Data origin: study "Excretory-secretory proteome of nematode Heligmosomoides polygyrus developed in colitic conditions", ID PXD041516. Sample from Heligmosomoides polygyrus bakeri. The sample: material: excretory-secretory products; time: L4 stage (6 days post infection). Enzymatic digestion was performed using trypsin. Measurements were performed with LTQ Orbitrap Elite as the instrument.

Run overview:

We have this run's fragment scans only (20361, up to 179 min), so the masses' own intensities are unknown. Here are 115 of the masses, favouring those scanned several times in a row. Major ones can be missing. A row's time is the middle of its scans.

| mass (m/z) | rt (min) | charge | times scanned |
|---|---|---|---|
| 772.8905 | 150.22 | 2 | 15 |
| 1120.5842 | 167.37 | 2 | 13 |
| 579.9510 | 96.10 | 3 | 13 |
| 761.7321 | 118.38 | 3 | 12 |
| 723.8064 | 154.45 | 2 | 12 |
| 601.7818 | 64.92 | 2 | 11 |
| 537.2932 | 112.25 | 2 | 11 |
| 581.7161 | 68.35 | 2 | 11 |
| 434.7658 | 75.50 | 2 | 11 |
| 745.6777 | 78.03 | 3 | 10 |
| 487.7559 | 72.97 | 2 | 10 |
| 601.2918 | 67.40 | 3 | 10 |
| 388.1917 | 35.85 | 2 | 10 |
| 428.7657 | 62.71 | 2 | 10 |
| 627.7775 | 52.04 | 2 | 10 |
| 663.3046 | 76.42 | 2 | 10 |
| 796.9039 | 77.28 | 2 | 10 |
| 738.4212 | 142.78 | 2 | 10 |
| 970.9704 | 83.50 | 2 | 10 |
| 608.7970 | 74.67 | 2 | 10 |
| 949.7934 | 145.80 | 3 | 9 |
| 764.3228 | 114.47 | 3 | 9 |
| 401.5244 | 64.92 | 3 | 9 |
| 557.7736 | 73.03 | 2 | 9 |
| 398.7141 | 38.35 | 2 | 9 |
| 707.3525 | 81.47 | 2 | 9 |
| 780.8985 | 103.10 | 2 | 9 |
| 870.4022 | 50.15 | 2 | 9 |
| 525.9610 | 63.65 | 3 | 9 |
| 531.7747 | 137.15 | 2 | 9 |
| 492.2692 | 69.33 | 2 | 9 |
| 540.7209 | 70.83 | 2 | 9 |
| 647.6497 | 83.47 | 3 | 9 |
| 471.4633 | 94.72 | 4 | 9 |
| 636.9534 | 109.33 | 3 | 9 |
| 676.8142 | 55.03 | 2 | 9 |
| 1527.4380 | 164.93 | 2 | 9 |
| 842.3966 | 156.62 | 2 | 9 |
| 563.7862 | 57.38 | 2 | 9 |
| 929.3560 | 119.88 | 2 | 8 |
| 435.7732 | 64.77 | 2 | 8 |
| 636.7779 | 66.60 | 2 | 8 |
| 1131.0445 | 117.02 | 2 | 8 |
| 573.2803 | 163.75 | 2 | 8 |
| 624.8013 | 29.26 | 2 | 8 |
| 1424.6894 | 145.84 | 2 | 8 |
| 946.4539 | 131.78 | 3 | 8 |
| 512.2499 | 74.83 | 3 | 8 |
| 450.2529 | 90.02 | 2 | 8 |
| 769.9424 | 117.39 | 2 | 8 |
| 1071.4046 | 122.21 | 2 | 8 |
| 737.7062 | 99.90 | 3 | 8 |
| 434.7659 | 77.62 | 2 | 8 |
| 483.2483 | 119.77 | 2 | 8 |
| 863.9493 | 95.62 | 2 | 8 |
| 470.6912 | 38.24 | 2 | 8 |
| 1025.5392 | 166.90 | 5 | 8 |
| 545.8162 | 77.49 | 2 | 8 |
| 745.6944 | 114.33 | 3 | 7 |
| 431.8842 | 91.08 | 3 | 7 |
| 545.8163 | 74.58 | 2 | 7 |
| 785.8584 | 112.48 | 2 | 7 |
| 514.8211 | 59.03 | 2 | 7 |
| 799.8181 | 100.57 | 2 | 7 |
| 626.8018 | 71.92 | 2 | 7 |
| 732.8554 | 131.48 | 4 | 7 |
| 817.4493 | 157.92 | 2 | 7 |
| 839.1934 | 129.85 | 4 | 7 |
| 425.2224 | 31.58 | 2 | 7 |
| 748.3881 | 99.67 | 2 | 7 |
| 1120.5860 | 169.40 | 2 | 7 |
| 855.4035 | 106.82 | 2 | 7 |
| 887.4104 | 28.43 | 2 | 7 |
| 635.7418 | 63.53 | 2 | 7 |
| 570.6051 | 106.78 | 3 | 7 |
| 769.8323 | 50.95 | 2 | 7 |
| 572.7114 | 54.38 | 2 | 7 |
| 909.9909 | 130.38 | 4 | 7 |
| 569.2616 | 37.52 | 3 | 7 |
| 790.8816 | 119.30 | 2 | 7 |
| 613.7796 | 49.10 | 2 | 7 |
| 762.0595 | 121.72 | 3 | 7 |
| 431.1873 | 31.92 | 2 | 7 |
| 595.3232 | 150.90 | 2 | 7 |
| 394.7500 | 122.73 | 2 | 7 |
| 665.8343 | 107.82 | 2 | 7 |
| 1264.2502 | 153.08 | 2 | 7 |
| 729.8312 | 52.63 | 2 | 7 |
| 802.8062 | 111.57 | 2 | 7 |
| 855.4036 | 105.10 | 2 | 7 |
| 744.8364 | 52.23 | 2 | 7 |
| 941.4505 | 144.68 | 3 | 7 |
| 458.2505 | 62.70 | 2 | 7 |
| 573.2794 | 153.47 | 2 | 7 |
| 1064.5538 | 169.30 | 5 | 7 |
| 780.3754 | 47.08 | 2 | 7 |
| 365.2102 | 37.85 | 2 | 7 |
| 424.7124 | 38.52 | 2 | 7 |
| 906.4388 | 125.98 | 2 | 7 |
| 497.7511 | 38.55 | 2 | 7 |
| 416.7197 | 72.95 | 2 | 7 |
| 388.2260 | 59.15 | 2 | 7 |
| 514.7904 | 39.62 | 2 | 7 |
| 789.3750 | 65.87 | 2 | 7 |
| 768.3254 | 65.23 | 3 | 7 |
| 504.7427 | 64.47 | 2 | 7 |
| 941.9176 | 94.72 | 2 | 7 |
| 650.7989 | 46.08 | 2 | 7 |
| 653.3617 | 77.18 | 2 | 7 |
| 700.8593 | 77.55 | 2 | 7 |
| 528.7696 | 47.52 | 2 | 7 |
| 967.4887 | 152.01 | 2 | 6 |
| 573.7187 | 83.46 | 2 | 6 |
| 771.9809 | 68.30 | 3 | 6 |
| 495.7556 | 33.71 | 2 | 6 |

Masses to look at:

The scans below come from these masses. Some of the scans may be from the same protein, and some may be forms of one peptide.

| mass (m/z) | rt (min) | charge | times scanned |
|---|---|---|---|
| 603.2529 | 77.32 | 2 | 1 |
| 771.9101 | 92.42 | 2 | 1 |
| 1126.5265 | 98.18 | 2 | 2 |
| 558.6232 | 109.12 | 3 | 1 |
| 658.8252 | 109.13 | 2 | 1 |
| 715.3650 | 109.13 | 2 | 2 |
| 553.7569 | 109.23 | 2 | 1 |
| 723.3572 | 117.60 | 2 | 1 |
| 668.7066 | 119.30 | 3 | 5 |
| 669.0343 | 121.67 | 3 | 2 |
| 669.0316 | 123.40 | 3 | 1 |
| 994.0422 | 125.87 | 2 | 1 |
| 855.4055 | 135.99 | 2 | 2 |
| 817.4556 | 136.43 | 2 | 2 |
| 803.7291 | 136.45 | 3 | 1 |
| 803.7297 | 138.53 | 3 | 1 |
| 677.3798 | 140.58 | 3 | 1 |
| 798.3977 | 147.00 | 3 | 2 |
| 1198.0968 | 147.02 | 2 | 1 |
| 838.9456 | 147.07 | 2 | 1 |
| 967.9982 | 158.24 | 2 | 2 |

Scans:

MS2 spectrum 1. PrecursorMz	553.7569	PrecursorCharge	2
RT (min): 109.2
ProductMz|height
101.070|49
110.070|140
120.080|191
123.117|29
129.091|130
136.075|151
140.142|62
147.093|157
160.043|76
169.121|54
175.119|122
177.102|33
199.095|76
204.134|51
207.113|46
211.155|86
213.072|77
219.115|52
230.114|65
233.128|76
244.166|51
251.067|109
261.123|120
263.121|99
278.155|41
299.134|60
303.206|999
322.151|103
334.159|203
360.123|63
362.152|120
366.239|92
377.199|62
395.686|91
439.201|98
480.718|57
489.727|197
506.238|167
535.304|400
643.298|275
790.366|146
Fragment ions: y(5) = 643.298, y(8)^2+ = 489.727, F immonium = 120.080, y(4) = 506.238, y(6) = 790.366, H immonium = 110.070, y(1) = 175.119, y(5)^2+ = 322.151, y(7)^2+ = 439.201, y(6)^2+ = 395.686, b(3) = 230.114, y(3) = 377.199, b(4)-H2O = 299.134, y(8)-H2O^2+ = 480.718, a(2) = 101.070
Proposed peptides:
- GATSFHEAMR	secure, 99%

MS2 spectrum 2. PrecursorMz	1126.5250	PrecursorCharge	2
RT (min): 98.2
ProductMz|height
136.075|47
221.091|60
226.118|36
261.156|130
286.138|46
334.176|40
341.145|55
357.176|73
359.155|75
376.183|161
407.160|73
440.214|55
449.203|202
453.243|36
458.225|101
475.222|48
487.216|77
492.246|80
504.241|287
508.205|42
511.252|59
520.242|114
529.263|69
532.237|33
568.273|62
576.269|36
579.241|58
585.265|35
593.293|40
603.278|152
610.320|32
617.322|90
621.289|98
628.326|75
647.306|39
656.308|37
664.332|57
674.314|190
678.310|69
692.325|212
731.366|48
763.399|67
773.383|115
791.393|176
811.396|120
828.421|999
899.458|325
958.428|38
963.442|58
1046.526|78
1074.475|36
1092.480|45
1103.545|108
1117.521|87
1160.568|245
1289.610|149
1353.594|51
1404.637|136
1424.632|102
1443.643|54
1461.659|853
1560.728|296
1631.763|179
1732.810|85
Fragment ions: y(7) = 828.421, y(14) = 1461.659, y(8) = 899.458, y(15) = 1560.728, y(4) = 504.241, y(11) = 1160.568, b(7) = 692.325, b(4) = 449.203, b(7)-H2O = 674.314, y(16) = 1631.763, b(8) = 791.393, y(3) = 376.183, b(6)-H2O = 603.278, y(12) = 1289.610, y(13) = 1404.637, y(2) = 261.156, y(7)-NH3 = 811.396, b(8)-H2O = 773.383, b(5) = 520.242, y(10) = 1103.545, b(15) = 1424.632, b(6) = 621.289, y(5) = 617.322, p-H2O^2+ = 1117.521, y(17) = 1732.810, a(5) = 492.246, y(9) = 1046.526, y(4)-NH3 = 487.216, y(3)-NH3 = 359.155, internal IQD = 357.176, a(8) = 763.399, internal PNIQD = 568.273, b(2) = 221.091, b(10) = 963.442, a(7) = 664.332, y(14)-H2O = 1443.643, b(14) = 1353.594, y(6) = 731.366, Y immonium = 136.075, internal GLD = 286.138, b(11) = 1092.480, a(6) = 593.293, b(3) = 334.176, b(11)-H2O = 1074.475, internal PNIQ = 453.243
Proposed peptides:
- YGLDATAVGDEGGFAPNIQDNK	secure, 99%

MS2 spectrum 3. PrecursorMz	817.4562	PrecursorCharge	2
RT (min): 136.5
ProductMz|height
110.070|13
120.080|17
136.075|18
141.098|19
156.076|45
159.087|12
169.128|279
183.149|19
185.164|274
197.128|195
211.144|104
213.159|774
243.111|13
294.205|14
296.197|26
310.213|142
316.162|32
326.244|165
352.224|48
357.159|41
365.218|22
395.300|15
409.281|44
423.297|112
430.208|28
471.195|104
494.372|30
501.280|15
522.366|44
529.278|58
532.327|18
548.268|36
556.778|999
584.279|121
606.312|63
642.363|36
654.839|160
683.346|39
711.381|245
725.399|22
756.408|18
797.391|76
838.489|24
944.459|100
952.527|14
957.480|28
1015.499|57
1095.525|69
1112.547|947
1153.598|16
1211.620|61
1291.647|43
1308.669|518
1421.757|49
Fragment ions: y(11)^2+ = 556.778, y(11) = 1112.547, b(2) = 213.159, y(13) = 1308.669, a(2) = 185.164, y(14)^2+ = 711.381, internal PV = 197.128, b(3) = 326.244, y(13)^2+ = 654.839, internal LPV = 310.213, y(6) = 584.279, b(4) = 423.297, y(5) = 471.195, internal LP = 211.144, y(9) = 944.459, y(8) = 797.391, y(11)-NH3 = 1095.525, y(12)^2+ = 606.312, y(12) = 1211.620, internal PAFNV = 529.278, y(10) = 1015.499, y(14) = 1421.757, y(1) = 156.076, b(5) = 522.366, y(13)-NH3 = 1291.647, y(7) = 683.346, internal PAFNVI = 642.363, y(11)-NH3^2+ = 548.268, a(5) = 494.372, internal PAFN = 430.208, internal PVPA = 365.218, internal LP-CO = 183.149, F immonium = 120.080, a(4) = 395.300, y(2) = 243.111, H immonium = 110.070
Proposed peptides:
- VILPVPAFNVINGGSH	secure, 99%

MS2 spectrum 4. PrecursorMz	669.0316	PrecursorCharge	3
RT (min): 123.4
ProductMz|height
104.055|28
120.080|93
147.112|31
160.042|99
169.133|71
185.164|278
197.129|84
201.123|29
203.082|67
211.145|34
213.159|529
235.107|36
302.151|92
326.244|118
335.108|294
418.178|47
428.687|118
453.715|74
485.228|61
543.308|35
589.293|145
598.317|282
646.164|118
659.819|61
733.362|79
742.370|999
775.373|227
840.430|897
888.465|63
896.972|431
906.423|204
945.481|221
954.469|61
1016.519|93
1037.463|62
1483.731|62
Against scan 3, this peptide measures about 371.18 Da heavier. Recurring here: scan 3's b(2) and b(3). Shifted by that mass, divided by the ion's charge: scan 3's y(11) to 1483.731 (y(15) here), y(11)^2+ to 742.370 (y(15)^2+ here), y(13)^2+ to 840.430 (y(17)^2+ here), y(14)^2+ to 896.972 (y(18)^2+ here).
Fragment ions: y(15)^2+ = 742.370, y(17)^2+ = 840.430, b(2) = 213.159, y(18)^2+ = 896.972, y(18)^3+ = 598.317, a(2) = 185.164, b(3) = 326.244, F immonium = 120.080, internal PV = 197.129, y(15)-H2O^2+ = 733.362, internal PV-CO = 169.133, y(18)-NH3^2+ = 888.465, y(15) = 1483.731, y(10) = 954.469, internal LP = 211.145, y(1) = 147.112
Proposed peptides:
- VILPVPAFN[+0.9840]VINGGSHAGNK	uncertain, 60%
- VILPVPAFNVIN[+0.9840]GGSHAGNK	outside chance, 15%
- VILPVPAFNVINGGSHAGN[+0.9840]K	outside chance, 5%
Same sequence; the site is what is uncertain.

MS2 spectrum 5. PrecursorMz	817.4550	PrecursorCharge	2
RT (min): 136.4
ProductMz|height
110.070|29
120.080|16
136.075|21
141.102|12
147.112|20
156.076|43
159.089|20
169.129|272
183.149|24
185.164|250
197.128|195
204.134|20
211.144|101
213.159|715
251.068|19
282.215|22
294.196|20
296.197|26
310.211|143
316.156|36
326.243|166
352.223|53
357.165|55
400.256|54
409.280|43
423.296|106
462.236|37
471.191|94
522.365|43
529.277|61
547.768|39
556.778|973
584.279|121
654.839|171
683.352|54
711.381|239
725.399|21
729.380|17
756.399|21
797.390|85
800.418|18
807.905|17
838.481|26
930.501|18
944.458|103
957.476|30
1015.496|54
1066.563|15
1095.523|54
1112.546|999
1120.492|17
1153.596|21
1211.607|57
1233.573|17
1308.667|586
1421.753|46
Same precursor as scan 3 and at about the same time. The peaks in common include that scan's y(10), y(11), y(11)^2+, y(12), y(13), y(13)^2+, y(14) and y(14)^2+.
Fragment ions: y(11) = 1112.546, y(11)^2+ = 556.778, b(2) = 213.159, y(13) = 1308.667, a(2) = 185.164, y(14)^2+ = 711.381, internal PV = 197.128, y(13)^2+ = 654.839, b(3) = 326.243, internal LPV = 310.211, y(6) = 584.279, b(4) = 423.296, y(9) = 944.458, internal LP = 211.144, y(5) = 471.191, y(8) = 797.390, internal PAFNV = 529.277, y(12) = 1211.607, y(10) = 1015.496, y(7) = 683.352, y(11)-NH3 = 1095.523, y(14) = 1421.753, b(5) = 522.365, y(1) = 156.076, y(11)-H2O^2+ = 547.768, H immonium = 110.070, internal LP-CO = 183.149, F immonium = 120.080
Proposed peptides:
- VILPVPAFNVINGGSH	secure, 99%

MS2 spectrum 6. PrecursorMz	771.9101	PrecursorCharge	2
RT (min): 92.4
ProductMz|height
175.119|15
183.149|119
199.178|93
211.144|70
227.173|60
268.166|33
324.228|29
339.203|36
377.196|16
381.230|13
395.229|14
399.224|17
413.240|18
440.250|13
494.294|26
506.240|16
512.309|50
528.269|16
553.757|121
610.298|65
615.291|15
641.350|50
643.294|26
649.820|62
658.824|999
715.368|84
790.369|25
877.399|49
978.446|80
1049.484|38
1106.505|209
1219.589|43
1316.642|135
Against scan 1, the neutral mass is about 436.31 Da heavier. The peaks in common include that scan's y(1), y(3), y(4), y(5) and y(6).
Fragment ions: y(12)^2+ = 658.824, y(10) = 1106.505, y(12) = 1316.642, y(10)^2+ = 553.757, internal LP-CO = 183.149, a(2) = 199.178, y(13)^2+ = 715.368, y(8) = 978.446, internal LP = 211.144, y(11)^2+ = 610.298, y(12)-H2O^2+ = 649.820, b(2) = 227.173, y(7) = 877.399, y(11) = 1219.589, y(9) = 1049.484, internal PIGA = 339.203, internal PIG = 268.166, b(3) = 324.228, y(5) = 643.294, y(6) = 790.369, y(4) = 506.240, y(3) = 377.196, y(1) = 175.119, internal PIGAT = 440.250
Proposed peptides:
- ILPIGATSFHEAMR	secure, 99%

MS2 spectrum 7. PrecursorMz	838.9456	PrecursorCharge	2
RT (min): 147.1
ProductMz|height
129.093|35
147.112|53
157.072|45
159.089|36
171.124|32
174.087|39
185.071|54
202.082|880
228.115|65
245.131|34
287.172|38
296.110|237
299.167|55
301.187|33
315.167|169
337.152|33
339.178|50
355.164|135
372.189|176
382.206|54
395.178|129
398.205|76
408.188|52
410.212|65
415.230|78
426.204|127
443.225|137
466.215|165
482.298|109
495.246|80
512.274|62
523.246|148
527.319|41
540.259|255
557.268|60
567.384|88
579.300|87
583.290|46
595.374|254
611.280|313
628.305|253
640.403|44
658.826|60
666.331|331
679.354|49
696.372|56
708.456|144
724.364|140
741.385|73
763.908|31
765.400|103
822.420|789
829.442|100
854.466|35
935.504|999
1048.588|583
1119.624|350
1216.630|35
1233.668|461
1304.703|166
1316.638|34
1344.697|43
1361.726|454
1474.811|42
Fragment ions: y(9) = 935.504, b(2) = 202.082, y(8) = 822.420, y(10) = 1048.588, y(12) = 1233.668, y(14) = 1361.726, y(11) = 1119.624, y(6) = 666.331, b(7)-NH3 = 611.280, b(7) = 628.305, y(2) = 296.110, b(4) = 372.189, b(3) = 315.167, y(13) = 1304.703, y(4) = 466.215, b(8)-NH3 = 724.364, b(5) = 443.225, b(4)-NH3 = 355.164, y(3) = 395.178, y(7) = 765.400, p-H2O^2+ = 829.442, y(5) = 579.300, a(5) = 415.230, b(8) = 741.385, b(6) = 557.268, y(1) = 147.112, y(14)-NH3 = 1344.697, y(15) = 1474.811, a(2) = 174.087, a(3) = 287.172, b(9) = 854.466
Proposed peptides:
- SNLGANAILGVSLAVC[+45.9877]K selected as M+1	secure, 99%

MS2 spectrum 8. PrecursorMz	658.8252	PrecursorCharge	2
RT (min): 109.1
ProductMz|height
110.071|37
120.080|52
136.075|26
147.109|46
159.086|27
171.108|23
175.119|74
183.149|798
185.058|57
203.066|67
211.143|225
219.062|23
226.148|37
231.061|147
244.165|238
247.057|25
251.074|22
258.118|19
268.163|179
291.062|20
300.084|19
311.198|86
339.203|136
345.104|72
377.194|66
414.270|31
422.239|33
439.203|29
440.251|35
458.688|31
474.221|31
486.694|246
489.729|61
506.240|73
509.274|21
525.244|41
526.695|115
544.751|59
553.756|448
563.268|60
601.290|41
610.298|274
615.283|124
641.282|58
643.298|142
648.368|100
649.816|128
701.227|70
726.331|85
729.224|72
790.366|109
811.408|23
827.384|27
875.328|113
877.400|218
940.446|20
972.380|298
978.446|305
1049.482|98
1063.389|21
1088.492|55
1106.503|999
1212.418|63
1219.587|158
Against scan 1, this peptide measures about 210.14 Da heavier. Recurring here: that scan's y(1), y(3), y(4), y(5), y(6), y(7)^2+ and y(8)^2+. Shifted by that mass: scan 1's b(3) to 440.251 (b(5) here).
Fragment ions: y(10) = 1106.503, a(2) = 183.149, y(10)^2+ = 553.756, y(8) = 978.446, y(11)^2+ = 610.298, b(2) = 211.143, y(7) = 877.400, b(3) = 268.163, y(11) = 1219.587, y(5) = 643.298, b(4) = 339.203, p-H2O^2+ = 649.816, y(6) = 790.366, y(9) = 1049.482, y(1) = 175.119, y(4) = 506.240, y(3) = 377.194, y(8)^2+ = 489.729, y(10)-H2O^2+ = 544.751, y(10)-H2O = 1088.492, F immonium = 120.080, y(11)-H2O^2+ = 601.290, y(9)^2+ = 525.244, H immonium = 110.071, b(5) = 440.251, b(5)-H2O = 422.239, y(7)^2+ = 439.203, b(8) = 811.408, b(6)-H2O = 509.274, b(9) = 940.446
Proposed peptides:
- PIGATSFHEAMR	secure, 99%

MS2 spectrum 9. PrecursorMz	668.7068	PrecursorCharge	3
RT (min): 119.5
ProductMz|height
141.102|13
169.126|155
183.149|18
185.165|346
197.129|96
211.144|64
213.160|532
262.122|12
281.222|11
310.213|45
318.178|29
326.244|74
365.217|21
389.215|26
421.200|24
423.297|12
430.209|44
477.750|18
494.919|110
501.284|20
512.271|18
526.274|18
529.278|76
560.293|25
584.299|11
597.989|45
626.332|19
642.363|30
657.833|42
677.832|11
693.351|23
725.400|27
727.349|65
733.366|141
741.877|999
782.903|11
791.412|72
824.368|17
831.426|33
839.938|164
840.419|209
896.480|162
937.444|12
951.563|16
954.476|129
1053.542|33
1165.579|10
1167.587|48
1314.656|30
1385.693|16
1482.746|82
Relative to scan 3, this peptide measures about 370.20 Da heavier. The peaks in common include that scan's b(2), b(3) and b(4). Moved by the same mass: scan 3's y(1) to 526.274 (y(5) here), y(6) to 954.476 (y(10) here), y(7) to 1053.542 (y(11) here), y(8) to 1167.587 (y(12) here), y(9) to 1314.656 (y(13) here).
Fragment ions: y(15)^2+ = 741.877, b(2) = 213.160, a(2) = 185.165, y(17)^2+ = 839.938, y(18)^2+ = 896.480, y(15)-NH3^2+ = 733.366, y(10) = 954.476, internal PV = 197.129, y(15) = 1482.746, internal PAFNV = 529.278, b(3) = 326.244, y(16)^2+ = 791.412, y(8) = 727.349, internal LP = 211.144, y(12) = 1167.587, y(18)^3+ = 597.989, internal LPV = 310.213, internal PAFN = 430.209, y(13)^2+ = 657.833, y(11) = 1053.542, y(17)-NH3^2+ = 831.426, internal PAFNVI = 642.363, y(13) = 1314.656, y(3) = 318.178, y(4) = 389.215, y(17)^3+ = 560.293, y(9)^2+ = 421.200, y(14)^2+ = 693.351, internal PVPA = 365.217, internal PVPAFN = 626.332, y(5) = 526.274, internal LP-CO = 183.149, y(9)-NH3 = 824.368, b(9) = 951.563, y(14) = 1385.693, b(4) = 423.297, y(10)-NH3 = 937.444, y(16)-NH3^2+ = 782.903, y(12)^2+ = 584.299
Proposed peptides:
- VILPVPAFNVINGGSHAGNK	secure, 99%

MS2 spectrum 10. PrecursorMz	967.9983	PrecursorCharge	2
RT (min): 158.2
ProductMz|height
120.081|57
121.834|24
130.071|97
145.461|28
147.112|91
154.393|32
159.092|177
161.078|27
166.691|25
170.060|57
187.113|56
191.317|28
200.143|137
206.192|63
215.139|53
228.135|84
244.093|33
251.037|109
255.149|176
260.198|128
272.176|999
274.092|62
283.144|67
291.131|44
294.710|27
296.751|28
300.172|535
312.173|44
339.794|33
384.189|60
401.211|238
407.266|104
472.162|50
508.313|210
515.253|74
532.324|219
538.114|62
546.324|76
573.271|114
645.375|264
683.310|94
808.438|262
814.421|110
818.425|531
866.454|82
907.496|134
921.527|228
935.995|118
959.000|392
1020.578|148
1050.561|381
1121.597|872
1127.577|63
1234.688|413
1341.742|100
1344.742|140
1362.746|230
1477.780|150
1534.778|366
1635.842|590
Fragment ions: a(2) = 272.176, y(9) = 1121.597, y(14) = 1635.842, b(2) = 300.172, y(14)^2+ = 818.425, y(10) = 1234.688, p-H2O^2+ = 959.000, y(8) = 1050.561, y(13) = 1534.778, y(5) = 645.375, y(6) = 808.438, y(11) = 1362.746, y(7) = 921.527, y(4) = 508.313, W immonium = 159.092, y(12) = 1477.780, y(11)-H2O = 1344.742, y(2) = 260.198, b(5) = 573.271, b(7) = 814.421, y(3) = 407.266, b(6)-H2O = 683.310, y(1) = 147.112, y(15)-NH3^2+ = 866.454, b(10) = 1127.577, F immonium = 120.081, internal LT = 215.139, internal DQ = 244.093
Proposed peptides:
- WLTGDQLAELYHTFIK	probable, 90%

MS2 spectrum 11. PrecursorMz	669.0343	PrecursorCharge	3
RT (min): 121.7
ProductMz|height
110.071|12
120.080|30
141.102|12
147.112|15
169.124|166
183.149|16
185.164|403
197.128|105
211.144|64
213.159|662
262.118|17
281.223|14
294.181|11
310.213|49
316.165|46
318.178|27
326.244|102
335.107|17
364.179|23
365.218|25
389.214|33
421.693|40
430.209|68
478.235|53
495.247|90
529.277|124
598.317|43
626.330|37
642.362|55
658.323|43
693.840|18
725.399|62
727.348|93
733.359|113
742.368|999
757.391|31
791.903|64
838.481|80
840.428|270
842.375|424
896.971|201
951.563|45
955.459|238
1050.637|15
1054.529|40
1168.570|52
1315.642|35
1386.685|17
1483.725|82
Relative to scan 9, this peptide measures about 0.98 Da heavier. Shared peaks include that scan's b(2), b(3), b(9), y(3), y(4) and y(8). Shifted by that mass, divided by the ion's charge: that scan's y(9)^2+ to 421.693, y(10) to 955.459, y(11) to 1054.529, y(12) to 1168.570, y(13) to 1315.642.
Fragment ions: y(15)^2+ = 742.368, b(2) = 213.159, y(9) = 842.375, a(2) = 185.164, y(17)^2+ = 840.428, y(10) = 955.459, y(18)^2+ = 896.971, internal PAFNV = 529.277, y(15)-H2O^2+ = 733.359, internal PV = 197.128, b(3) = 326.244, y(8) = 727.348, y(15) = 1483.725, internal PAFN = 430.209, internal LP = 211.144, y(16)^2+ = 791.903, internal PAFNVI = 642.362, y(10)^2+ = 478.235, y(12) = 1168.570, internal LPV = 310.213, internal PAF = 316.165, b(9) = 951.563, y(13)^2+ = 658.323, y(18)^3+ = 598.317, y(9)^2+ = 421.693, y(11) = 1054.529, internal PVPAFN = 626.330, y(13) = 1315.642, y(4) = 389.214, F immonium = 120.080, y(3) = 318.178, internal PVPA = 365.218, y(8)^2+ = 364.179, y(14)^2+ = 693.840, y(14) = 1386.685, internal FN = 262.118, internal LP-CO = 183.149, b(10) = 1050.637, y(1) = 147.112, H immonium = 110.071, internal PVP = 294.181
Proposed peptides:
- VILPVPAFNVIN[+0.9840]GGSHAGNK	secure, 99%

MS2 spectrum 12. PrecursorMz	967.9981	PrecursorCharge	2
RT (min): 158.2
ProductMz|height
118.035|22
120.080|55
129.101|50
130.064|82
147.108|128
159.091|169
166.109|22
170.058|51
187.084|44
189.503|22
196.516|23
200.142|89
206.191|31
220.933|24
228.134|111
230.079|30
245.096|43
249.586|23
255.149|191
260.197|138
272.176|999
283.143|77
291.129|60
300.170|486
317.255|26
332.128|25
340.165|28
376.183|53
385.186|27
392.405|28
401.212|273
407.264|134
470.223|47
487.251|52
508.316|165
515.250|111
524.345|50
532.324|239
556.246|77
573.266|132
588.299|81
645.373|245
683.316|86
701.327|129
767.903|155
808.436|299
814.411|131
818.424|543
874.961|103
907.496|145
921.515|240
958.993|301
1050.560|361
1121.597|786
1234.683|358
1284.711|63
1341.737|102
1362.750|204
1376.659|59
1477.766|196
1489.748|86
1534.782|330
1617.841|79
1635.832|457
Same precursor as scan 10 and at about the same time. The peaks in common include scan 10's y(8), y(9), y(10), y(11), y(12), y(13), y(14) and y(14)^2+.
Fragment ions: a(2) = 272.176, y(9) = 1121.597, y(14)^2+ = 818.424, b(2) = 300.170, y(14) = 1635.832, y(8) = 1050.560, y(10) = 1234.683, y(13) = 1534.782, p-H2O^2+ = 958.993, y(6) = 808.436, b(3) = 401.212, y(5) = 645.373, y(7) = 921.515, y(11) = 1362.750, y(12) = 1477.766, W immonium = 159.091, y(4) = 508.316, y(13)^2+ = 767.903, y(2) = 260.197, y(3) = 407.264, b(5) = 573.266, b(7) = 814.411, b(6) = 701.327, y(15)^2+ = 874.961, b(6)-H2O = 683.316, y(14)-H2O = 1617.841, F immonium = 120.080, y(1)-H2O = 129.101
Proposed peptides:
- WLTGDQLAELYHTFIK	probable, 90%

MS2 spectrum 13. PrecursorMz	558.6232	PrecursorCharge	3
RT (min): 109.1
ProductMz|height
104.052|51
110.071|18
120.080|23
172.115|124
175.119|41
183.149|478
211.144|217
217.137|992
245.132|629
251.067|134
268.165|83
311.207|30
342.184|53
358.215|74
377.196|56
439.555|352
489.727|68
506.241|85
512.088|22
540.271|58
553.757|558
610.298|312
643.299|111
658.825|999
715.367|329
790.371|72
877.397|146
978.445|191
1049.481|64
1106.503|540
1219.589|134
Relative to scan 6, the neutral mass is about 131.04 Da heavier. Shared peaks include scan 6's y(8), y(9), y(10), y(10)^2+, y(11), y(11)^2+, y(12)^2+ and y(13)^2+. Moved by the same mass: that scan's b(2) to 358.215 (b(3) here).
Fragment ions: y(12)^2+ = 658.825, a(2) = 217.137, b(2) = 245.132, y(10)^2+ = 553.757, y(10) = 1106.503, internal LP-CO = 183.149, y(12)^3+ = 439.555, y(13)^2+ = 715.367, y(11)^2+ = 610.298, internal LP = 211.144, y(8) = 978.445, y(7) = 877.397, y(11) = 1219.589, y(5) = 643.299, y(4) = 506.241, internal PIG = 268.165, b(3) = 358.215, y(6) = 790.371, y(8)^2+ = 489.727, y(9) = 1049.481, y(3) = 377.196, M immonium = 104.052, y(1) = 175.119, F immonium = 120.080, H immonium = 110.071
Proposed peptides:
- MILPIGATSFHEAMR	secure, 99%

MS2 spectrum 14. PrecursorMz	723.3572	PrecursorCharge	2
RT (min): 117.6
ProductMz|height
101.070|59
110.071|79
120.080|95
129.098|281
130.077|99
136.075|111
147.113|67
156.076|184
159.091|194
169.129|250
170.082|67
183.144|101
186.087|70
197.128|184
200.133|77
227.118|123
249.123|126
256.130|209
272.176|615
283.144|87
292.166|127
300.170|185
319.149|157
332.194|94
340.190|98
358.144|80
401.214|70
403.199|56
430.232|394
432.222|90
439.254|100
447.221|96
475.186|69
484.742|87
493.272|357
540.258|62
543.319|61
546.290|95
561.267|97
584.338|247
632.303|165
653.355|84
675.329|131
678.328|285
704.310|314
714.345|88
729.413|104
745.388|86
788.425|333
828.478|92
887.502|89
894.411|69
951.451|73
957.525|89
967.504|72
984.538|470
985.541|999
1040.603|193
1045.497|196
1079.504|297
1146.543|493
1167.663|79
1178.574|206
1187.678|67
Against scan 12, the neutral mass is about 489.28 Da lighter. Recurring here: scan 12's b(2) and b(3). Moved by the same mass: that scan's y(7) to 432.222 (y(3) here), y(8) to 561.267 (y(4) here), y(9) to 632.303 (y(5) here), y(10) to 745.388 (y(6) here), y(13) to 1045.497 (y(9) here).
Fragment ions: a(2) = 272.176, y(10) = 1146.543, y(9) = 1045.497, W immonium = 159.091, b(2) = 300.170, y(1) = 156.076, y(5) = 632.303, Y immonium = 136.075, y(4) = 561.267, y(3) = 432.222, p-H2O^2+ = 714.345, y(6) = 745.388, H immonium = 110.071, b(3) = 401.214, Q immonium = 101.070
Proposed peptides:
- WLTGDQLAELYH	secure, 99%

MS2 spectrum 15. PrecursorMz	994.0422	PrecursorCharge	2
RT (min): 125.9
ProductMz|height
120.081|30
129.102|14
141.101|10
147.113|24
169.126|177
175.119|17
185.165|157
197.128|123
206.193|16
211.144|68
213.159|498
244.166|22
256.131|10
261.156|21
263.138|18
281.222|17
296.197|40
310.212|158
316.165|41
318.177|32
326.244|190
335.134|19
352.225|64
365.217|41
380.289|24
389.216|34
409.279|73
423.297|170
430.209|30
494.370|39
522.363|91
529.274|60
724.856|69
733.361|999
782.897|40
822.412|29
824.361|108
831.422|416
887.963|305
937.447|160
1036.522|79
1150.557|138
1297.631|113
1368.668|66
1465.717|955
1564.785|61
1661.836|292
Relative to scan 9, the neutral mass is about 17.03 Da lighter. Shared peaks include scan 9's b(2), b(3), b(4), y(3) and y(4). Moved by the same mass: that scan's y(10) to 937.447, y(11) to 1036.522, y(12) to 1150.557, y(13) to 1297.631, y(14) to 1368.668.
Fragment ions: y(15)^2+ = 733.361, y(15) = 1465.717, b(2) = 213.159, y(17)^2+ = 831.422, y(18)^2+ = 887.963, y(17) = 1661.836, b(3) = 326.244, b(4) = 423.297, y(10) = 937.447, internal LPV = 310.212, a(2) = 185.165, y(12) = 1150.557, internal PV = 197.128, y(13) = 1297.631, y(9) = 824.361, b(5) = 522.363, y(11) = 1036.522, y(15)-NH3^2+ = 724.856, internal LP = 211.144, y(14) = 1368.668, y(16) = 1564.785, internal PAFNV = 529.274, internal PAF = 316.165, internal PVPA = 365.217, y(16)^2+ = 782.897, a(5) = 494.370, y(4) = 389.216, y(3) = 318.177, F immonium = 120.081, internal PAFN = 430.209, y(17)-H2O^2+ = 822.412, y(1) = 147.113, y(2) = 261.156, y(1)-H2O = 129.102
Proposed peptides:
- VILPVPAFNVIN[-17.0265]GGSHAGNK	favoured, 70%

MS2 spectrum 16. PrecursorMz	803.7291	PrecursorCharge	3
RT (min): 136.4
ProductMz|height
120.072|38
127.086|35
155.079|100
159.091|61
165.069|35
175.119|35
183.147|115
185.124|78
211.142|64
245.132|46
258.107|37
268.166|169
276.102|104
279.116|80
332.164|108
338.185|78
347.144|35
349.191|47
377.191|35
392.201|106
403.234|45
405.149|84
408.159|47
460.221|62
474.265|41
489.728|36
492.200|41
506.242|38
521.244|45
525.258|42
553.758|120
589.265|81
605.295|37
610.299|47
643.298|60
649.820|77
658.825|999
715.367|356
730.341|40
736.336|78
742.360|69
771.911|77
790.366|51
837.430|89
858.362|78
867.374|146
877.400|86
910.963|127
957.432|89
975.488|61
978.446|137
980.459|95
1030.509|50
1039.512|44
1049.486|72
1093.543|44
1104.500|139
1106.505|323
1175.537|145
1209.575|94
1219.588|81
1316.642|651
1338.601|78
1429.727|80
Compared with scan 13, the neutral mass is about 735.32 Da heavier. The peaks in common include scan 13's y(8)^2+, y(9), y(10), y(10)^2+, y(11), y(11)^2+, y(12)^2+ and y(13)^2+. Shifted by that mass: scan 13's b(2) to 980.459 (b(8) here), b(3) to 1093.543 (b(9) here).
Fragment ions: y(12)^2+ = 658.825, y(12) = 1316.642, y(13)^2+ = 715.367, y(10) = 1106.505, b(3)-CH4SO = 268.166, b(7) = 867.374, y(8) = 978.446, y(16)^2+ = 910.963, y(10)^2+ = 553.758, b(3) = 332.164, internal FMI = 392.201, internal M[+15.9949]Q = 276.102, b(8) = 980.459, y(15)^2+ = 837.430, y(7) = 877.400, y(11) = 1219.588, b(5) = 589.265, internal FM = 279.116, y(13) = 1429.727, b(6) = 736.336, y(12)-H2O^2+ = 649.820, y(14)^2+ = 771.911, y(9) = 1049.486, y(19)^3+ = 742.360, b(4) = 460.221, y(17)^2+ = 975.488, y(5) = 643.298, y(6) = 790.366, y(18)-H2O^2+ = 1030.509, internal EFM = 408.159, y(11)^2+ = 610.299, internal MI = 245.132, internal EFMI = 521.244, b(9) = 1093.543, y(18)^2+ = 1039.512, y(4) = 506.242, internal QE = 258.107, y(8)^2+ = 489.728, y(1) = 175.119
Proposed peptides:
- LAM[+15.9949]QEFMILPIGATSFHEAMR	secure, 99%

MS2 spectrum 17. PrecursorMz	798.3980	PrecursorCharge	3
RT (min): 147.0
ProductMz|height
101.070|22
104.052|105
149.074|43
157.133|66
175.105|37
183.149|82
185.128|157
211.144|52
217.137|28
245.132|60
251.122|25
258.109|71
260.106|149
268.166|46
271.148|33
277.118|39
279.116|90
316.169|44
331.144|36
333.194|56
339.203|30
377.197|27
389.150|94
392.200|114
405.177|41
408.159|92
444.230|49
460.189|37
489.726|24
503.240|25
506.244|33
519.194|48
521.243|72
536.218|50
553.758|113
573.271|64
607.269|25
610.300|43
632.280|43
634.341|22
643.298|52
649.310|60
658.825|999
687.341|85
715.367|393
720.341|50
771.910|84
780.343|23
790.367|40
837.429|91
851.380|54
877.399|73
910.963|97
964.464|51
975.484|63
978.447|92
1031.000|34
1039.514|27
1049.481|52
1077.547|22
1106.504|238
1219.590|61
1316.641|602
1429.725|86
Against scan 16, the neutral mass is about 15.99 Da lighter. The peaks in common include that scan's y(12)^2+, y(13), y(13)^2+, y(14)^2+, y(15)^2+, y(16)^2+, y(17)^2+ and y(18)^2+. Moved by the same mass: that scan's b(3) to 316.169, b(4) to 444.230, b(5) to 573.271, b(6) to 720.341, b(7) to 851.380.
Fragment ions: y(12)^2+ = 658.825, y(12) = 1316.641, y(13)^2+ = 715.367, y(10) = 1106.504, b(2) = 185.128, internal MQ = 260.106, internal FMI = 392.200, y(10)^2+ = 553.758, M immonium = 104.052, y(16)^2+ = 910.963, internal MQE = 389.150, y(8) = 978.447, internal EFM = 408.159, y(15)^2+ = 837.429, internal FM = 279.116, y(13) = 1429.725, y(14)^2+ = 771.910, internal LP-CO = 183.149, y(7) = 877.399, internal EFMI = 521.243, internal QE = 258.109, a(2) = 157.133, b(5) = 573.271, y(17)^2+ = 975.484, y(11) = 1219.590, internal MI = 245.132, b(7) = 851.380, y(9) = 1049.481, internal LP = 211.144, y(5) = 643.298, b(8) = 964.464, internal MQEF = 536.218, b(6) = 720.341, b(4) = 444.230, internal PIG = 268.166, b(3) = 316.169, y(11)^2+ = 610.300, internal QEF = 405.177, y(6) = 790.367, internal EF = 277.118, internal AMQE = 460.189, internal AMQ = 331.144, y(18)-NH3^2+ = 1031.000, y(4) = 506.244, internal PIGA = 339.203, internal MI-CO = 217.137, y(3) = 377.197, y(18)^2+ = 1039.514, internal FM-CO = 251.122, y(8)^2+ = 489.726, b(9) = 1077.547, Q immonium = 101.070
Proposed peptides:
- LAMQEFMILPIGATSFHEAMR	secure, 99%

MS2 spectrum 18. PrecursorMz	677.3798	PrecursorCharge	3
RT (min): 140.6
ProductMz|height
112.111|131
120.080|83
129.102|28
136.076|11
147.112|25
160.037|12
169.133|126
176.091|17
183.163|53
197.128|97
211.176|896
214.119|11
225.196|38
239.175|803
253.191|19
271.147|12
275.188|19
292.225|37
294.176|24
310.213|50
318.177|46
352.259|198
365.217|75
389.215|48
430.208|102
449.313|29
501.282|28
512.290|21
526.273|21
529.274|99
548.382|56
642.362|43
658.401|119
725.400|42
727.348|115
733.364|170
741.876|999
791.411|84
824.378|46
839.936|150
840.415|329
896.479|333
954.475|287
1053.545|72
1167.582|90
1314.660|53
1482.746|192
Against scan 9, this peptide measures about 26.02 Da heavier. Recurring here: scan 9's y(11), y(12), y(13), y(15), y(15)^2+, y(16)^2+, y(17)^2+ and y(18)^2+. Moved by the same mass: scan 9's b(2) to 239.175, b(3) to 352.259, b(4) to 449.313.
Fragment ions: y(15)^2+ = 741.876, b(2) = 239.175, y(18)^2+ = 896.479, y(10) = 954.475, b(3) = 352.259, y(15) = 1482.746, y(15)-NH3^2+ = 733.364, y(17)^2+ = 839.936, internal PV-CO = 169.133, y(8) = 727.348, internal PAFN = 430.208, internal PAFNV = 529.274, internal PV = 197.128, y(12) = 1167.582, y(16)^2+ = 791.411, F immonium = 120.080, internal PVPA = 365.217, y(11) = 1053.545, b(5) = 548.382, y(13) = 1314.660, internal LPV = 310.213, y(4) = 389.215, y(3) = 318.177, internal PAFNVI = 642.362, b(4) = 449.313, y(1)-H2O = 129.102, y(1) = 147.112, internal PVPAF = 512.290, y(5) = 526.273, internal NV = 214.119
Proposed peptides:
- [+26.0157]-VILPVPAFNVINGGSHAGNK	favoured, 80%

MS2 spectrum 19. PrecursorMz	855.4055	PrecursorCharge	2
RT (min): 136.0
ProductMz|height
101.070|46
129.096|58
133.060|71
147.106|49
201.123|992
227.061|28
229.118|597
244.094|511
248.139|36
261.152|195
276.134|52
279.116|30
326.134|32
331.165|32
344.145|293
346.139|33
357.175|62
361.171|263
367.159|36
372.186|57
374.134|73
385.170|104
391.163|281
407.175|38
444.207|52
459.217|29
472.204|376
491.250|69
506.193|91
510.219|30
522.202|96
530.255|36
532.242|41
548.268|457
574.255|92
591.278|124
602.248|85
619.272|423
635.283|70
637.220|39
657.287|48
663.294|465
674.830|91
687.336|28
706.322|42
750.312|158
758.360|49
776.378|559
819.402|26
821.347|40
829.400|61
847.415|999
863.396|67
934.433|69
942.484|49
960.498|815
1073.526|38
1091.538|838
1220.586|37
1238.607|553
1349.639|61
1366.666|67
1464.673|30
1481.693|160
Fragment ions: y(8) = 847.415, a(2) = 201.123, y(10) = 1091.538, y(9) = 960.498, b(2) = 229.118, y(7) = 776.378, y(11) = 1238.607, internal DQ = 244.094, y(6) = 663.294, y(5) = 548.268, b(5) = 619.272, b(4) = 472.204, b(3) = 344.145, internal DQF = 391.163, y(2) = 261.152, y(13) = 1481.693, b(6) = 750.312, a(5) = 591.278, internal DQFM = 522.202, y(12)-H2O^2+ = 674.830, b(5)-NH3 = 602.248, b(8) = 934.433, y(4) = 491.250, b(7) = 863.396, y(12) = 1366.666, internal IDQ = 357.175, y(8)-H2O = 829.400, y(12)-NH3 = 1349.639, y(3)-H2O = 372.186, internal QF = 276.134, a(4) = 444.207, y(7)-H2O = 758.360, y(9)-H2O = 942.484, Q immonium = 101.070, internal QFM = 407.175, y(10)-H2O = 1073.526, y(11)-H2O = 1220.586, internal QF-CO = 248.139, y(5)-H2O = 530.255, b(3)-H2O = 326.134, internal FM = 279.116, y(13)-NH3 = 1464.673
Proposed peptides:
- DIDQFMLALDGTENK	secure, 99%

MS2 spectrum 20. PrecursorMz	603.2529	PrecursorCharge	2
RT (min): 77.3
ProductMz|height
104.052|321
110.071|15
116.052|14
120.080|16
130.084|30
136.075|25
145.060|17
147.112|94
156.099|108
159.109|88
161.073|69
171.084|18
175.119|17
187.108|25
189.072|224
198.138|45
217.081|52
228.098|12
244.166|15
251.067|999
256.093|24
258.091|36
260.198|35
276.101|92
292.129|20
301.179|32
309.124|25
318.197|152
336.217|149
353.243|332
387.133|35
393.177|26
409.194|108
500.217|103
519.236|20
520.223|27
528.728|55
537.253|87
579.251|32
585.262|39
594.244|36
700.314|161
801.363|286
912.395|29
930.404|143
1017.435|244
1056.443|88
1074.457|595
Fragment ions: y(9) = 1074.457, M immonium = 104.052, y(6) = 801.363, y(8) = 1017.435, b(2) = 189.072, y(5) = 700.314, y(7) = 930.404, y(3) = 409.194, y(8)-H2O^2+ = 500.217, y(1) = 147.112, b(3) = 276.101, y(9)-H2O = 1056.443, y(4) = 537.253, a(2) = 161.073, y(9)-H2O^2+ = 528.728, internal SE = 217.081, b(3)-H2O = 258.091, p-H2O^2+ = 594.244, b(4)-H2O = 387.133, y(2) = 260.198, y(7)-H2O = 912.395, y(4)-NH3 = 520.223, internal TYQ = 393.177, Y immonium = 136.075, internal YQ = 292.129, internal GS = 145.060
Proposed peptides:
- MGSETYQC[+45.9877]LK	secure, 99%

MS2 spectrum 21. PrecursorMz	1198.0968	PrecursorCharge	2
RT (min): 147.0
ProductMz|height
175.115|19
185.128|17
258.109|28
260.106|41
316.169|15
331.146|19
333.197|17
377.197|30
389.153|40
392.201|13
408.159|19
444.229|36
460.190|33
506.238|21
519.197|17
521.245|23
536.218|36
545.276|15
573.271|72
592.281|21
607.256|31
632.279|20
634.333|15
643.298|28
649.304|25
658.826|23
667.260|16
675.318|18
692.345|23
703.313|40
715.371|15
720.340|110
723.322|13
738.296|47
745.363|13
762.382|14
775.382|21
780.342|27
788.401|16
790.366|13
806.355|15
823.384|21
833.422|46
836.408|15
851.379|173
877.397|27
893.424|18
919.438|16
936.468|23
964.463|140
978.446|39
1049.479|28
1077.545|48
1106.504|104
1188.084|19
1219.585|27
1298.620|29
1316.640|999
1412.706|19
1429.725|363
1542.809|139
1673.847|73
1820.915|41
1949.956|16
Fragment ions: y(12) = 1316.640, y(13) = 1429.725, b(7) = 851.379, b(8) = 964.463, y(14) = 1542.809, b(6) = 720.340, y(10) = 1106.504, y(15) = 1673.847, b(5) = 573.271, b(9) = 1077.545, y(16) = 1820.915, internal MQ = 260.106, b(6)-NH3 = 703.313, y(8) = 978.446, internal MQEF = 536.218, b(4) = 444.229, y(3) = 377.197, y(12)-H2O = 1298.620, y(5) = 643.298, internal QE = 258.109, y(9) = 1049.479, y(11) = 1219.585, y(7) = 877.397, a(8) = 936.468, a(6) = 692.345, y(12)^2+ = 658.826, internal EFMI = 521.245, a(7) = 823.384, y(4) = 506.238, internal AMQ = 331.146, internal EFM = 408.159, p-H2O^2+ = 1188.084, y(13)-NH3 = 1412.706, b(2) = 185.128, y(17) = 1949.956, a(5) = 545.276, y(13)^2+ = 715.371, b(3) = 316.169, y(6) = 790.366, internal FMI = 392.201
Proposed peptides:
- LAMQEFMILPIGATSFHEAMR selected as M+2	secure, 99%

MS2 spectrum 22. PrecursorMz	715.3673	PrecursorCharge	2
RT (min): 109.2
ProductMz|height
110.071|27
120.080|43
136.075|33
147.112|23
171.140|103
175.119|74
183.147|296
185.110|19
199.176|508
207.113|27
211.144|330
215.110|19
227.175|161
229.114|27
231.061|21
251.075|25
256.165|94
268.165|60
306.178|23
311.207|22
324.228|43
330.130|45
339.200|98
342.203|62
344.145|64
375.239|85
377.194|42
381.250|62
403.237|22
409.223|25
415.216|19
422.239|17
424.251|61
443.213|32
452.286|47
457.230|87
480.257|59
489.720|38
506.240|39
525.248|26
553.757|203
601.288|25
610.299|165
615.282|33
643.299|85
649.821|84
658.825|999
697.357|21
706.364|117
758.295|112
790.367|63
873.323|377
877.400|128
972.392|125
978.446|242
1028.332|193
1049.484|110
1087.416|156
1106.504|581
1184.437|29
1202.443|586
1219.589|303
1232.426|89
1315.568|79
Compared with scan 8, the neutral mass is about 113.08 Da heavier. Shared peaks include scan 8's y(7), y(8), y(9), y(9)^2+, y(10), y(10)^2+, y(11) and y(11)^2+. Shifted by that mass: scan 8's b(2) to 324.228 (b(3) here), b(3) to 381.250 (b(4) here), b(4) to 452.286 (b(5) here).
Fragment ions: y(12)^2+ = 658.825, y(10) = 1106.504, b(2) = 211.144, y(11) = 1219.589, a(2) = 183.147, y(8) = 978.446, y(10)^2+ = 553.757, y(11)^2+ = 610.299, y(7) = 877.400, p-H2O^2+ = 706.364, y(9) = 1049.484, y(5) = 643.299, y(12)-H2O^2+ = 649.821, y(1) = 175.119, y(6) = 790.367, b(4) = 381.250, internal PIG = 268.165, b(5) = 452.286, F immonium = 120.080, b(3) = 324.228, y(3) = 377.194, y(4) = 506.240, H immonium = 110.071, y(9)^2+ = 525.248, y(11)-H2O^2+ = 601.288
Proposed peptides:
- LPIGATSFHEAMR	secure, 99%

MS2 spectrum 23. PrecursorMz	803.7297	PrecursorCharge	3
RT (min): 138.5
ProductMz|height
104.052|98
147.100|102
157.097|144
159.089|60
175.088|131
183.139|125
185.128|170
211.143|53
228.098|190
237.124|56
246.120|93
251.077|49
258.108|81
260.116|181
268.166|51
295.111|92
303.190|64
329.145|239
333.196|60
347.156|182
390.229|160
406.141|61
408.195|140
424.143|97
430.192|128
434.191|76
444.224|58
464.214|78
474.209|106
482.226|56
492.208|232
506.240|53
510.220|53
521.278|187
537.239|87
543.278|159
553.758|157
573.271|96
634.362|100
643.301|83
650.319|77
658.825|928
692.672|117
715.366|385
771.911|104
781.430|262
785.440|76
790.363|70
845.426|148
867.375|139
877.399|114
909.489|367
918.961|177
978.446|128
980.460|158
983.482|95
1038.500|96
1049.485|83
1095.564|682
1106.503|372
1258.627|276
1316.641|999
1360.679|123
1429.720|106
The same precursor as scan 16, but 2 min later. A modification may sit on another residue here, which would move the fragments between the two sites. Shared peaks include that scan's y(9), y(10), y(10)^2+, y(12), y(12)^2+, y(13), y(13)^2+ and y(14)^2+.
Fragment ions: y(12) = 1316.641, y(12)^2+ = 658.825, y(13)^2+ = 715.366, y(10) = 1106.503, internal FM[+15.9949]IL = 521.278, y(16)^2+ = 918.961, b(2) = 185.128, b(8) = 980.460, y(10)^2+ = 553.758, y(15)^2+ = 845.426, internal FM[+15.9949]I = 408.195, b(7) = 867.375, y(8) = 978.446, y(7) = 877.399, y(13) = 1429.720, y(14)^2+ = 771.911, M immonium = 104.052, b(5) = 573.271, y(18)-H2O^2+ = 1038.500, y(17)^2+ = 983.482, internal FM[+15.9949] = 295.111, internal EFM[+15.9949]I = 537.239, y(5) = 643.301, y(9) = 1049.485, internal QE = 258.108, y(6) = 790.363, b(4) = 444.224, internal LP = 211.143, y(4) = 506.240, internal PIG = 268.166
Proposed peptides:
- LAMQEFM[+15.9949]ILPIGATSFHEAMR	secure, 99%

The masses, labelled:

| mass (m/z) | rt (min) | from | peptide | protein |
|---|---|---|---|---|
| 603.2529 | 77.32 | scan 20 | MGSETYQC[+45.9877]LK | Enolase (A0A183GB30) |
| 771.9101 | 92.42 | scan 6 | ILPIGATSFHEAMR | Enolase (A0A183GB30) |
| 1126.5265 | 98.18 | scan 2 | YGLDATAVGDEGGFAPNIQDNK | Enolase (A0A183GB30) |
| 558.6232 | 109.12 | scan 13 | MILPIGATSFHEAMR | Enolase (A0A183GB30) |
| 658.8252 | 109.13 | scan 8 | PIGATSFHEAMR | Enolase (A0A183GB30) |
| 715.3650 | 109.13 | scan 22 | LPIGATSFHEAMR | Enolase (A0A183GB30) |
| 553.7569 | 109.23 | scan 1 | GATSFHEAMR | Enolase (A0A183GB30) |
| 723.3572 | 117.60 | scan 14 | WLTGDQLAELYH | Enolase (A0A183GB30) |
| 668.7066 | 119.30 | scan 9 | VILPVPAFNVINGGSHAGNK | Enolase (A0A183GB30) |
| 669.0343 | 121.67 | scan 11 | VILPVPAFNVIN[+0.9840]GGSHAGNK | Enolase (A0A183GB30) |
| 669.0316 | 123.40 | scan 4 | VILPVPAFN[+0.9840]VINGGSHAGNK (site uncertain) | Enolase (A0A183GB30) |
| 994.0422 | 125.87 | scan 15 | VILPVPAFNVIN[-17.0265]GGSHAGNK (uncertain) | Enolase (A0A183GB30), if the peptide is right |
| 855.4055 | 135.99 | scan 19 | DIDQFMLALDGTENK | Enolase (A0A183GB30) |
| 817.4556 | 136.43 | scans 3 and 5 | VILPVPAFNVINGGSH | Enolase (A0A183GB30) |
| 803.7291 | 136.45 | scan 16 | LAM[+15.9949]QEFMILPIGATSFHEAMR | Enolase (A0A183GB30) |
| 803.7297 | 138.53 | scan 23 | LAMQEFM[+15.9949]ILPIGATSFHEAMR | Enolase (A0A183GB30) |
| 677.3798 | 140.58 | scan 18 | [+26.0157]-VILPVPAFNVINGGSHAGNK (uncertain) | Enolase (A0A183GB30), if the peptide is right |
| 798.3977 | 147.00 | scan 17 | LAMQEFMILPIGATSFHEAMR | Enolase (A0A183GB30) |
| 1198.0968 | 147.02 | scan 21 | LAMQEFMILPIGATSFHEAMR selected as M+2 | Enolase (A0A183GB30) |
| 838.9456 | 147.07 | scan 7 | SNLGANAILGVSLAVC[+45.9877]K selected as M+1 | Enolase (A0A183GB30) |
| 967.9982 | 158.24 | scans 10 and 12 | WLTGDQLAELYHTFIK | Enolase (A0A183GB30) |

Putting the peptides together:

- Scans 1, 2, 3, 4, 5, 6, 7, 8, 9, 10, 11, 12, 13, 14, 16, 17, 19, 20, 21, 22 and 23: 14 peptides of Enolase (HPBE_LOCUS19274, A0A183GB30). These scans cover residues 89-120, 143-193, 200-221 and 240-255 of its 402 residues. Scans 15 and 18 may belong here too.